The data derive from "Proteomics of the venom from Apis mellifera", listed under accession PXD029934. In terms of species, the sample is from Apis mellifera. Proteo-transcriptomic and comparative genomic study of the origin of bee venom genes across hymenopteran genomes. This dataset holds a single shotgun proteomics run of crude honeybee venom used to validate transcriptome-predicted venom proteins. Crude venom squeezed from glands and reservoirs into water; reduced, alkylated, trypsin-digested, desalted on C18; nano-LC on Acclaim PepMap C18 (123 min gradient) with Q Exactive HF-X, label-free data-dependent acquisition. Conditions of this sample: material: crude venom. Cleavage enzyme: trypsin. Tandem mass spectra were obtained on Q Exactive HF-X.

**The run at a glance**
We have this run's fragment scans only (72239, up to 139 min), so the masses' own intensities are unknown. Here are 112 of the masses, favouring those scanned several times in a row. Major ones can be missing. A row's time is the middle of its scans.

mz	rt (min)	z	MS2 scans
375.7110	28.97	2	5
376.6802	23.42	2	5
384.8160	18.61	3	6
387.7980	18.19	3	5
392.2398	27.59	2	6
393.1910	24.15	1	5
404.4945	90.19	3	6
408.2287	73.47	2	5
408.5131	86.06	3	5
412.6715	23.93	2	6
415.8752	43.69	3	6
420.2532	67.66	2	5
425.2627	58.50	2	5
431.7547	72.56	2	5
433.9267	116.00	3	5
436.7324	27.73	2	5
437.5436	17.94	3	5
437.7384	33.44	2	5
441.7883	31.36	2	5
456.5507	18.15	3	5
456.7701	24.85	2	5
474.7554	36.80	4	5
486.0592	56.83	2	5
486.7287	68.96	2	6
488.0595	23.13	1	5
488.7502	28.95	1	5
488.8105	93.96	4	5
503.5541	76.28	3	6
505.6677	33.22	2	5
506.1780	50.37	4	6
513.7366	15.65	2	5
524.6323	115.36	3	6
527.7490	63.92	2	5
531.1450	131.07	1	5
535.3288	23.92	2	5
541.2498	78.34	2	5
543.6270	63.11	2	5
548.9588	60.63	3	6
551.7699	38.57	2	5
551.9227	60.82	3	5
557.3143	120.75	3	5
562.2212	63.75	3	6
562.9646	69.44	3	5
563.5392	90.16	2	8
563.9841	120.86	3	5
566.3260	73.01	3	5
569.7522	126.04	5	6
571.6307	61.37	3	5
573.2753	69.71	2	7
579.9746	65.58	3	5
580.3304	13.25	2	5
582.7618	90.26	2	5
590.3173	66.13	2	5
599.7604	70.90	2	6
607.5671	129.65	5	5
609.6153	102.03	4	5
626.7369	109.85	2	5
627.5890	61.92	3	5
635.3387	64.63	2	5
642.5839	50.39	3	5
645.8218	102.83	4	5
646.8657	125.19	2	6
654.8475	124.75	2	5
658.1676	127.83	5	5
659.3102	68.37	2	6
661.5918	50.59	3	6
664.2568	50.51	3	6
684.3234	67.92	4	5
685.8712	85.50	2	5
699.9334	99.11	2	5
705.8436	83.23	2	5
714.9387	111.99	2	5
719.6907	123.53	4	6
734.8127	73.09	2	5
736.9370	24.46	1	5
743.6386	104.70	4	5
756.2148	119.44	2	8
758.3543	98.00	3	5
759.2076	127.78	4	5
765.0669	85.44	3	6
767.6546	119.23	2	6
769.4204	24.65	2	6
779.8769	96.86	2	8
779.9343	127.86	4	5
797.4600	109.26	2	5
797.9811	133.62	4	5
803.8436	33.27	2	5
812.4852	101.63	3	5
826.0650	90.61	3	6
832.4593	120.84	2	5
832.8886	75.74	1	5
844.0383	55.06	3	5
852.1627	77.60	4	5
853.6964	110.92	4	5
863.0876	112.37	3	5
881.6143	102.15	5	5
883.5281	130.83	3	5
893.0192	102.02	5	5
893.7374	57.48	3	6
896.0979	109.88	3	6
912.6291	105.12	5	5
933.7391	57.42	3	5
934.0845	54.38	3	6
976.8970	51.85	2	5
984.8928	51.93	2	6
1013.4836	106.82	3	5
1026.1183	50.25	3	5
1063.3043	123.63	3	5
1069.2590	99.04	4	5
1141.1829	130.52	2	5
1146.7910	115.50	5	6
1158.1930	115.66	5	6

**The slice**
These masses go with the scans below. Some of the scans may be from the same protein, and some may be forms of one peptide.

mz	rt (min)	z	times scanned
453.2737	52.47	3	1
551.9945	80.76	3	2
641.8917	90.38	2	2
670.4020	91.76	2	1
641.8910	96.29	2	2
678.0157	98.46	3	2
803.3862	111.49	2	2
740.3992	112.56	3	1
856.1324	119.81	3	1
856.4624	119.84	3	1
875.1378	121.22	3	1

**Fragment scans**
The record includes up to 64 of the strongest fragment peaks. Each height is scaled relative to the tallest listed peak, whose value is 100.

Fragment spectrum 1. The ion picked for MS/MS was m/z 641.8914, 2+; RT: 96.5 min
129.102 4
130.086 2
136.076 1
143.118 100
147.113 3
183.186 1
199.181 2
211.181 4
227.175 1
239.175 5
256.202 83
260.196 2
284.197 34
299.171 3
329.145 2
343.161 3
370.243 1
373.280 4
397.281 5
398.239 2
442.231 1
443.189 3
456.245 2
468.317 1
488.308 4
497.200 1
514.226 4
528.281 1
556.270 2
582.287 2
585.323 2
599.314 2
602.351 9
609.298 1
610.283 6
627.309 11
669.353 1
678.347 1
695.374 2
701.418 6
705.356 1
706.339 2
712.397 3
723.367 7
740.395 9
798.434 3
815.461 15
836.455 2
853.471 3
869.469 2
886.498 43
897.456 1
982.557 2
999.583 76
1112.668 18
Likeliest peptide: [Carbamidomethyl]-ILIANVNDLIK
Assignment confidence: 0.85
Fragment annotation: 143.118 (a1+), 256.202 (a2+), 999.583 (y9+), 886.498 (y8+), 284.197 (b2+), 1112.668 (y10+), 815.461 (y7+), 602.351 (y5+), 701.418 (y6+), 397.281 (b3+), 488.308 (y4+), 373.280 (y3+), 129.102 (y1-H2O+), 147.113 (y1+), 343.161 (internal-NDL), 443.189 (internal-NVND), 798.434 (y7-NH3+), 299.171 (internal-IAN), 199.181 (internal-LI-CO), 982.557 (y9-NH3+), 260.196 (y2+), 398.239 (internal-IANV), 869.469 (y8-NH3+), 329.145 (internal-VND), 456.245 (internal-NDLI), 130.086 (y1-NH3+), 585.323 (y5-NH3+), 442.231 (internal-VNDL), 227.175 (internal-LI), 468.317 (b4+)

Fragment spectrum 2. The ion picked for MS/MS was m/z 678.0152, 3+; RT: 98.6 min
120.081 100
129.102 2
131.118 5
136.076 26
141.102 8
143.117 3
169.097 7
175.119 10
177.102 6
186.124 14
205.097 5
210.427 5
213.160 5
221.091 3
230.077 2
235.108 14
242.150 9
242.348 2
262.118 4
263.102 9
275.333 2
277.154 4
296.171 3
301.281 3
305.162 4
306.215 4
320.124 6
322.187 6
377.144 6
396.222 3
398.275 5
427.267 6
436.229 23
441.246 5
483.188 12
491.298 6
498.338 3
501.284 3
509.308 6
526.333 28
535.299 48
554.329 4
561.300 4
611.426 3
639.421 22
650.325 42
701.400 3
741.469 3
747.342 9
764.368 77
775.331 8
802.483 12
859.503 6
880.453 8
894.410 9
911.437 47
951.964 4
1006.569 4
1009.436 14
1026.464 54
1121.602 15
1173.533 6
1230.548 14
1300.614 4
Likeliest peptide: IQK[Carbamidomethyl]VIYGFDFNDVNFR
Assignment confidence: 0.80
Also possible: [Carbamidomethyl]-IQKVIYGFDFNDVNFR (confidence 0.05)
Fragment annotation for the first candidate: 120.081 (Imm-F), 764.368 (y6+), 1026.464 (y8+), 535.299 (y4+), 911.437 (y7+), 650.325 (y5+), 526.333 (b4+), 136.076 (Imm-Y), 436.229 (y3+), 639.421 (b5+), 1121.602 (b9+), 1230.548 (y10+), 235.108 (internal-FD-CO), 1009.436 (y8-NH3+), 483.188 (internal-YGFD), 802.483 (b6+), 175.119 (y1+), 263.102 (internal-FD), 242.150 (b2+), 894.410 (y7-NH3+), 747.342 (y6-NH3+), 377.144 (internal-DFN), 427.267 (b3+), 859.503 (b7+), 509.308 (b4-NH3+), 320.124 (internal-GFD), 322.187 (y2+), 177.102 (internal-GF-CO), 1173.533 (y9+), 398.275 (internal-K[Carbamidomethyl]VI), 213.160 (internal-VI), 205.097 (internal-GF), 561.300 (b9++), 1006.569 (b8+), 262.118 (internal-FN), 305.162 (y2-NH3+), 277.154 (internal-IY), 611.426 (a5+), 221.091 (internal-YG), 498.338 (a4+), 230.077 (internal-ND)

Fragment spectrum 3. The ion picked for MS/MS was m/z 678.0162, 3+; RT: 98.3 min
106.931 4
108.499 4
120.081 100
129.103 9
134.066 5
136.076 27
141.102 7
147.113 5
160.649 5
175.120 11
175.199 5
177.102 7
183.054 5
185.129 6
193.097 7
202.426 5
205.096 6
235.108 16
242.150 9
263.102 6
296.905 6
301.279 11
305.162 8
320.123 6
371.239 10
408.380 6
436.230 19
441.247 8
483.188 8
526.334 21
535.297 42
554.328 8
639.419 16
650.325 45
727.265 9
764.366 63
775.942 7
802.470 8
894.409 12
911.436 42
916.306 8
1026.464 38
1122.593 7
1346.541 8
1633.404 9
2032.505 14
Likeliest peptide: IQK[Carbamidomethyl]VIYGFDFNDVNFR
Assignment confidence: 0.60
Also possible: [Carbamidomethyl]-IQKVIYGFDFNDVNFR (confidence 0.10)
Fragment annotation for the first candidate: 120.081 (Imm-F), 764.366 (y6+), 650.325 (y5+), 911.436 (y7+), 535.297 (y4+), 1026.464 (y8+), 136.076 (Imm-Y), 526.334 (b4+), 436.230 (y3+), 639.419 (b5+), 235.108 (internal-FD-CO), 894.409 (y7-NH3+), 175.120 (y1+), 242.150 (b2+), 483.188 (internal-YGFD), 305.162 (y2-NH3+), 177.102 (internal-GF-CO), 320.123 (internal-GFD), 205.096 (internal-GF), 263.102 (internal-FD)

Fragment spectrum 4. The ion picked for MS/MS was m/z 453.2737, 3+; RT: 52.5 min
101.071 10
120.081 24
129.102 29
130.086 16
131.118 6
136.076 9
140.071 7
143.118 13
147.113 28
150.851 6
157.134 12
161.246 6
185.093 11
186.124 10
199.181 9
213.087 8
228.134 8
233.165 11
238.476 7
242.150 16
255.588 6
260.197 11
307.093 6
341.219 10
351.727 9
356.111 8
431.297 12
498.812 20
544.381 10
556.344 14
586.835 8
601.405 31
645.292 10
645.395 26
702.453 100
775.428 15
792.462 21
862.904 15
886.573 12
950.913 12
Likeliest peptide: ETLQAITGLK[Carbamidomethyl]VK
Assignment confidence: 0.75
Fragment annotation: 702.453 (y6+), 601.405 (y5+), 129.102 (y1-H2O+), 147.113 (y1+), 498.812 (y9-H2O++), 130.086 (y1-NH3+), 242.150 (internal-LQ), 431.297 (y3+), 886.573 (y8+), 544.381 (y4+), 101.071 (Imm-Q), 351.727 (y6++), 213.087 (b2-H2O+)

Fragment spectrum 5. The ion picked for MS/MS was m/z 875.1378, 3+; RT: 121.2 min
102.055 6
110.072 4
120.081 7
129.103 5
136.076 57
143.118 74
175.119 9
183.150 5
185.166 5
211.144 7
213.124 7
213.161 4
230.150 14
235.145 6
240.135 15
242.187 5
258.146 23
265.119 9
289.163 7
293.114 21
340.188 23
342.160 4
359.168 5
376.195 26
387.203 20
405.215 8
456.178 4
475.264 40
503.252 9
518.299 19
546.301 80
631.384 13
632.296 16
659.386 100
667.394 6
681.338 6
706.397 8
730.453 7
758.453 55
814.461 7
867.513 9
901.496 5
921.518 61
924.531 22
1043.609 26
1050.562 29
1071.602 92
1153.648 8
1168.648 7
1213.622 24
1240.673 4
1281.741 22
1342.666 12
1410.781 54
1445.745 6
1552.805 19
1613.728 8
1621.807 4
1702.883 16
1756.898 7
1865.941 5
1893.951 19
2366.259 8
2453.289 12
Likeliest peptide: [Carbamidomethyl]-ISFILVHGFPLEYEYVLAVSNR
Assignment confidence: 0.70
Fragment annotation: 659.386 (y6+), 1071.602 (b9+), 546.301 (y5+), 143.118 (a1+), 921.518 (y8+), 136.076 (Imm-Y), 758.453 (y7+), 1410.781 (b12+), 475.264 (y4+), 1050.562 (y9+), 1043.609 (a9+), 376.195 (y3+), 1213.622 (y10+), 340.188 (internal-PLE), 258.146 (b2+), 924.531 (b8+), 1281.741 (b11+), 293.114 (internal-EY), 387.203 (b3-H2O+), 518.299 (b4+), 1893.951 (y16+), 1552.805 (y13+), 1702.883 (b14+), 632.296 (internal-PLEYE), 240.135 (b2-H2O+), 230.150 (a2+), 631.384 (b5+), 2453.289 (y21+), 1342.666 (y11+), 503.252 (internal-PLEY), 867.513 (b7+), 265.119 (internal-EY-CO), 175.119 (y1+), 2366.259 (y20+), 405.215 (b3+), 730.453 (b6+), 120.081 (Imm-F), 211.144 (internal-PL), 1756.898 (y15+), 289.163 (y2+), 1168.648 (b10+), 102.055 (Imm-E), 359.168 (y3-NH3+), 185.166 (internal-LV-CO), 1865.941 (b15+), 183.150 (internal-PL-CO), 456.178 (internal-YEY), 110.072 (Imm-H), 213.161 (internal-LV)

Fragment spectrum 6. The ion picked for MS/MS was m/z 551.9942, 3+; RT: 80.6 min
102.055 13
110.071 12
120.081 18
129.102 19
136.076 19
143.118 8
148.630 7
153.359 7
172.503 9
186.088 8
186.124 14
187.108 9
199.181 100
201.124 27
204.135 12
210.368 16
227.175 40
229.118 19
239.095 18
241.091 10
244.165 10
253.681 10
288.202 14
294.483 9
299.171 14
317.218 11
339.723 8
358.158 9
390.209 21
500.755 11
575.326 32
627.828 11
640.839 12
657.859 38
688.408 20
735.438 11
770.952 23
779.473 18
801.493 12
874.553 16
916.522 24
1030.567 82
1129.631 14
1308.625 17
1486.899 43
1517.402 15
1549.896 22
Likeliest peptide: ILIANVNDLIK[Carbamidomethyl]NTR
Assignment confidence: 0.90
Fragment annotation: 199.181 (a2+), 1030.567 (y8+), 227.175 (b2+), 657.859 (y11++), 575.326 (y4+), 201.124 (internal-DL-CO), 916.522 (y7+), 390.209 (y3+), 688.408 (y5+), 229.118 (internal-DL), 1129.631 (y9+), 299.171 (internal-IAN), 801.493 (y6+), 186.088 (internal-AN)

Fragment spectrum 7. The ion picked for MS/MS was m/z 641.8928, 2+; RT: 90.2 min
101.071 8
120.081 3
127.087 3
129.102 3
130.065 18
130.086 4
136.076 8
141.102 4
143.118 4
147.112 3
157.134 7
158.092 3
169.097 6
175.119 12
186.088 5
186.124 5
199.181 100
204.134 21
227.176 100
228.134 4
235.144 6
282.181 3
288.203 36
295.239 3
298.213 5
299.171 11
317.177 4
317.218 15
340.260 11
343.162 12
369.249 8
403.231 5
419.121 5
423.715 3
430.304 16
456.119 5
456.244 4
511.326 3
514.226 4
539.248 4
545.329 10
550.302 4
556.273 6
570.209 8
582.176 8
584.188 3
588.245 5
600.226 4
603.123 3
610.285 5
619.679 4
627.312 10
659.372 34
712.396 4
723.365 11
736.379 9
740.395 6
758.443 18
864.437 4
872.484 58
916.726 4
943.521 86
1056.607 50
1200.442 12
Likeliest peptide: unassigned

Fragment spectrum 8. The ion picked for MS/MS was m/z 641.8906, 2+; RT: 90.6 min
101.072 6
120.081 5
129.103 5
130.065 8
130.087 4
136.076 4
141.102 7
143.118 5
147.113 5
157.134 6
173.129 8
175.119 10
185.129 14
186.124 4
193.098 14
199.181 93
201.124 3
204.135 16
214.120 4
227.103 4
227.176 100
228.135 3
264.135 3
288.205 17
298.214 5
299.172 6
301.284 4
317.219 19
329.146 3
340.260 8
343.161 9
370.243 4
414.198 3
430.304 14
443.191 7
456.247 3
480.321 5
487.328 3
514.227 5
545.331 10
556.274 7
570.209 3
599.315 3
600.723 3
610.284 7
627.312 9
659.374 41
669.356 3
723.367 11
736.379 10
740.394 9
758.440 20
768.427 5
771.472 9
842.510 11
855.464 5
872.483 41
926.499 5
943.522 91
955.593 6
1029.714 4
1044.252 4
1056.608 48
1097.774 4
Likeliest peptide: not identified

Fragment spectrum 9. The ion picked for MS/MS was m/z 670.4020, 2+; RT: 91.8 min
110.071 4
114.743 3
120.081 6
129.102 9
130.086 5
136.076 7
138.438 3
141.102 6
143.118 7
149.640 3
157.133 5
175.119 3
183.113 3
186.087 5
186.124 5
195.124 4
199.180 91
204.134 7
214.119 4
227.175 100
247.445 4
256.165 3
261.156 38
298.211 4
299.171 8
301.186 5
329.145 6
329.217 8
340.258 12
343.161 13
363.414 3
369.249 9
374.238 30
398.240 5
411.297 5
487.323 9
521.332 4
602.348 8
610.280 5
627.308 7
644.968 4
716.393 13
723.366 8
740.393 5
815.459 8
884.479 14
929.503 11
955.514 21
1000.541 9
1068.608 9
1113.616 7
Compared with scan 6, the neutral mass is about 314.17 Da lighter. Shared peaks include scan 6's b2+. Moved by the same mass: that scan's y4+ to 261.156 (y2+ here), y5+ to 374.238 (y3+ here), y6+ to 487.323 (y4+ here), y7+ to 602.348 (y5+ here), y8+ to 716.393 (y6+ here).
Likeliest peptide: ILIANVNDLIKN
Assignment confidence: 0.99
Fragment annotation: 227.175 (b2+), 199.180 (a2+), 261.156 (y2+), 374.238 (y3+), 716.393 (y6+), 343.161 (internal-NDL), 340.258 (b3+), 929.503 (y8+), 487.323 (y4+), 1000.541 (y9+), 602.348 (y5+), 815.459 (y7+), 299.171 (internal-IAN), 1113.616 (y10+), 329.145 (internal-VND), 398.240 (internal-IANV), 411.297 (b4+), 186.087 (internal-AN), 186.124 (internal-NV-CO), 214.119 (internal-NV), 298.211 (internal-LIA)

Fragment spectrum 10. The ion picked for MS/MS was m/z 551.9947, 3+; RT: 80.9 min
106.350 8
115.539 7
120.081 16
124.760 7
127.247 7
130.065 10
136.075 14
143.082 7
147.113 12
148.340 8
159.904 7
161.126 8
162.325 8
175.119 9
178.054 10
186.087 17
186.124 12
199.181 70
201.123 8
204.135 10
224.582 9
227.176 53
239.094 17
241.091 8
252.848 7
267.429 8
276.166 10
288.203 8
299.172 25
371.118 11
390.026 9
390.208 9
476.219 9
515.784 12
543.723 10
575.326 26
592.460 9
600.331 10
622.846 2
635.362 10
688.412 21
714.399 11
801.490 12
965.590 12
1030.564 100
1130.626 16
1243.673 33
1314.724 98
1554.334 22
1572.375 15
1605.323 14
Same precursor as scan 6 and at about the same time. Recurring here: scan 6's b2+, y3+, y4+, y5+, y6+ and y8+.
Likeliest peptide: ILIANVNDLIK[Carbamidomethyl]NTR
Assignment confidence: 0.90
Fragment annotation: 1030.564 (y8+), 1314.724 (y11+), 199.181 (a2+), 227.176 (b2+), 1243.673 (y10+), 575.326 (y4+), 299.172 (internal-IAN), 688.412 (y5+), 186.087 (internal-AN), 515.784 (y8++), 801.490 (y6+), 714.399 (y12++), 276.166 (y2+), 175.119 (y1+), 390.208 (y3+)

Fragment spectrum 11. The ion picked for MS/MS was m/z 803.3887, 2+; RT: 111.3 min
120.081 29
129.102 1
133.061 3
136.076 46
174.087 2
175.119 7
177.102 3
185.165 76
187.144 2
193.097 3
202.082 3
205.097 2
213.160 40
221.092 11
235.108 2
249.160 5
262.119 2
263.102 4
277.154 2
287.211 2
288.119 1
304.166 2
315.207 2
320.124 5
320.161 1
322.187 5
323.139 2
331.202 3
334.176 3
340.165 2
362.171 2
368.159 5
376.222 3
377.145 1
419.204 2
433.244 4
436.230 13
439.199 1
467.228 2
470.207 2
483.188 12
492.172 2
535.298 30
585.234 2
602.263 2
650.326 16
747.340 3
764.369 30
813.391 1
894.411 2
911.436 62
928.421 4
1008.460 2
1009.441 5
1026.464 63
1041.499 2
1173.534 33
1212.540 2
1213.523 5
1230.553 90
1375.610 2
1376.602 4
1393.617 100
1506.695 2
Likeliest peptide: VIYGFDFNDVNFR
Assignment confidence: 0.99
Fragment annotation: 1393.617 (y11+), 1230.553 (y10+), 185.165 (a2+), 1026.464 (y8+), 911.436 (y7+), 136.076 (Imm-Y), 213.160 (b2+), 1173.534 (y9+), 764.369 (y6+), 535.298 (y4+), 120.081 (Imm-F), 650.326 (y5+), 436.230 (y3+), 483.188 (internal-YGFD), 221.092 (internal-YG), 175.119 (y1+), 322.187 (y2+), 320.124 (internal-GFD), 1009.441 (y8-NH3+), 1213.523 (y10-NH3+), 368.159 (internal-YGF), 249.160 (internal-IY-CO), 263.102 (internal-FD), 1376.602 (y11-NH3+), 433.244 (b4+), 193.097 (internal-YG-CO), 334.176 (internal-IYG), 747.340 (y6-NH3+), 177.102 (internal-GF-CO), 376.222 (b3+), 419.204 (y3-NH3+), 277.154 (internal-IY), 235.108 (internal-FD-CO), 894.411 (y7-NH3+), 1375.610 (y11-H2O+), 205.097 (internal-GF), 1506.695 (y12+), 262.119 (internal-FN), 492.172 (internal-DFND), 1008.460 (y8-H2O+), 1212.540 (y10-H2O+), 377.145 (internal-DFN)

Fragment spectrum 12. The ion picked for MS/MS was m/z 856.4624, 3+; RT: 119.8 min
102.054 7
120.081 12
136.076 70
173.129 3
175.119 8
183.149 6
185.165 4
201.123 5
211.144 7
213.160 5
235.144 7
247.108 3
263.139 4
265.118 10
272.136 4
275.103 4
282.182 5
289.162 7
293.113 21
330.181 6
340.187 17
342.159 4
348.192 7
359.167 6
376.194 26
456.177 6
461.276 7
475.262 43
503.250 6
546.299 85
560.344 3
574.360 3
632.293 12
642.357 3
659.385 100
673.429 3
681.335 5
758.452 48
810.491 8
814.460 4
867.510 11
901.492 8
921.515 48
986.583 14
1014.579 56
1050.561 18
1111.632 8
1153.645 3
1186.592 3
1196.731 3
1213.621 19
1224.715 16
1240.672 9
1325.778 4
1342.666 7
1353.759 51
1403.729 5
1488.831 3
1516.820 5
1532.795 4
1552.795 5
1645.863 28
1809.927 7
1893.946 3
Likeliest peptide: ISFILVHGFPLEYEYVLAVSNR picked at isotope +1
Assignment confidence: 0.99
Fragment annotation: 659.385 (y6+), 546.299 (y5+), 136.076 (Imm-Y), 1014.579 (b9+), 1353.759 (b12+), 758.452 (y7+), 921.515 (y8+), 475.262 (y4+), 1645.863 (b14+), 376.194 (y3+), 293.113 (internal-EY), 1213.621 (y10+), 1050.561 (y9+), 340.187 (internal-PLE), 1224.715 (b11+), 986.583 (a9+), 632.293 (internal-PLEYE), 120.081 (Imm-F), 867.510 (b8+), 265.118 (internal-EY-CO), 810.491 (b7+), 175.119 (y1+), 1111.632 (b10+), 235.144 (internal-YV-CO), 289.162 (y2+), 102.054 (Imm-E), 461.276 (b4+), 348.192 (b3+), 1342.666 (y11+), 211.144 (internal-PL), 330.181 (b3-H2O+), 503.250 (internal-PLEY), 359.167 (y3-NH3+), 183.149 (internal-PL-CO), 456.177 (internal-YEY), 201.123 (b2+), 1516.820 (b13+), 213.160 (internal-LV), 1552.795 (y13+), 272.136 (y2-NH3+), 185.165 (internal-LV-CO), 263.139 (internal-YV), 275.103 (internal-EY-H2O), 1488.831 (a13+), 1893.946 (y16+), 173.129 (a2+), 574.360 (b5+), 673.429 (b6+), 642.357 (y6-NH3+)

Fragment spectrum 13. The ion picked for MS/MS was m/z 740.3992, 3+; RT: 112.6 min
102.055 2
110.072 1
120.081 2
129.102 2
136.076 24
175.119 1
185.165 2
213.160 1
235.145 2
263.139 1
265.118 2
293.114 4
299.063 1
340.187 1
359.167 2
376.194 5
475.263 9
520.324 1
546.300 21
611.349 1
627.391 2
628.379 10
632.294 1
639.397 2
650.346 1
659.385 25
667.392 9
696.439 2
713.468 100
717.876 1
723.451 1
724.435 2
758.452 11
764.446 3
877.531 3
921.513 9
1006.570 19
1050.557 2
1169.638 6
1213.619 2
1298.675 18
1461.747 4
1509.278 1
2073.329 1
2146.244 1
Likeliest peptide: ILVHGFPLEYEYVLAVSNR
Assignment confidence: 0.99
Fragment annotation: 659.385 (y6+), 136.076 (Imm-Y), 546.300 (y5+), 1006.570 (b9+), 1298.675 (b11+), 758.452 (y7+), 475.263 (y4+), 921.513 (y8+), 667.392 (b6+), 1169.638 (b10+), 376.194 (y3+), 293.114 (internal-EY), 1461.747 (b12+), 877.531 (b8+), 764.446 (b7+), 102.055 (Imm-E), 185.165 (internal-LV-CO), 639.397 (a6+), 120.081 (Imm-F), 1213.619 (y10+), 235.145 (internal-YV-CO), 1050.557 (y9+), 359.167 (y3-NH3+), 265.118 (internal-EY-CO), 263.139 (internal-YV), 175.119 (y1+), 110.072 (Imm-H), 632.294 (internal-PLEYE), 520.324 (b5+), 340.187 (internal-PLE), 213.160 (internal-LV)

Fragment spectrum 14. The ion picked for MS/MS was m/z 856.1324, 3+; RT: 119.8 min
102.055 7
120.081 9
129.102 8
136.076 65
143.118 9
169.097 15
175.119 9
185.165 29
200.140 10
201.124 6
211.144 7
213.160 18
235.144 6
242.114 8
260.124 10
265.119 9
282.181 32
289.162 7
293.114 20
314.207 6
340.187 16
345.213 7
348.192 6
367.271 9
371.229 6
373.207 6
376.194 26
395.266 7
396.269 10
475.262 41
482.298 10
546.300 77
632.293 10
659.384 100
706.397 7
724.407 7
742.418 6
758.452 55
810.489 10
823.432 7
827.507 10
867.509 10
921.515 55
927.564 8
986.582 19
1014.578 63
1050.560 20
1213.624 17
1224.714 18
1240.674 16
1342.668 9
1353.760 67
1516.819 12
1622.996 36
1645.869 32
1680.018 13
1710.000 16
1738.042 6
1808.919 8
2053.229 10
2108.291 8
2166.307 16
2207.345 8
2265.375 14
Against scan 13, the neutral mass is about 347.20 Da heavier. Recurring here: that scan's y3+, y4+, y5+, y6+, y7+, y8+, y9+ and y10+. Shifted by that mass: scan 13's b5+ to 867.509 (b8+ here), b6+ to 1014.578 (b9+ here), b8+ to 1224.714 (b11+ here), b9+ to 1353.760 (b12+ here), b10+ to 1516.819 (b13+ here).
Likeliest peptide: ISFILVHGFPLEYEYVLAVSNR
Assignment confidence: 0.99
Fragment annotation: 659.384 (y6+), 546.300 (y5+), 1353.760 (b12+), 136.076 (Imm-Y), 1014.578 (b9+), 758.452 (y7+), 921.515 (y8+), 475.262 (y4+), 1645.869 (b14+), 185.165 (internal-LV-CO), 376.194 (y3+), 1050.560 (y9+), 293.114 (internal-EY), 986.582 (a9+), 213.160 (internal-LV), 1224.714 (b11+), 1213.624 (y10+), 340.187 (internal-PLE), 1516.819 (b13+), 632.293 (internal-PLEYE), 810.489 (b7+), 867.509 (b8+), 175.119 (y1+), 265.119 (internal-EY-CO), 120.081 (Imm-F), 1342.668 (y11+), 1808.919 (b15+), 823.432 (b14++), 102.055 (Imm-E), 289.162 (y2+), 211.144 (internal-PL), 371.229 (internal-LAVS), 348.192 (b3+), 201.124 (b2+)

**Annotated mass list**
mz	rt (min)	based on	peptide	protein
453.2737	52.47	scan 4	ETLQAITGLK[Carbamidomethyl]VK (uncertain)	Mrjp8, if the peptide is right
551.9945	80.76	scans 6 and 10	ILIANVNDLIK[Carbamidomethyl]NTR	Mrjp8
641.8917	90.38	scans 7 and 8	not assigned	-
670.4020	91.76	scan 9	ILIANVNDLIKN	Mrjp8
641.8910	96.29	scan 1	[Carbamidomethyl]-ILIANVNDLIK	Mrjp8
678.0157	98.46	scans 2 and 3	IQK[Carbamidomethyl]VIYGFDFNDVNFR (site uncertain)	Mrjp8
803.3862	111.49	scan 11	VIYGFDFNDVNFR	Mrjp8
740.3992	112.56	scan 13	ILVHGFPLEYEYVLAVSNR	Mrjp8
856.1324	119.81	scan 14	ISFILVHGFPLEYEYVLAVSNR	Mrjp8
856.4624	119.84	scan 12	ISFILVHGFPLEYEYVLAVSNR picked at isotope +1	Mrjp8
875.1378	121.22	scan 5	[Carbamidomethyl]-ISFILVHGFPLEYEYVLAVSNR (uncertain)	Mrjp8, if the peptide is right

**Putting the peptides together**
- Scans 1, 2, 6, 9, 10, 11, 12, 13 and 14: 7 peptides of Major royal jelly protein 8 (Mrjp8, A0A8U1C100). These scans cover residues 361-412 of its 416 residues. Scans 3, 4 and 5 may belong here too.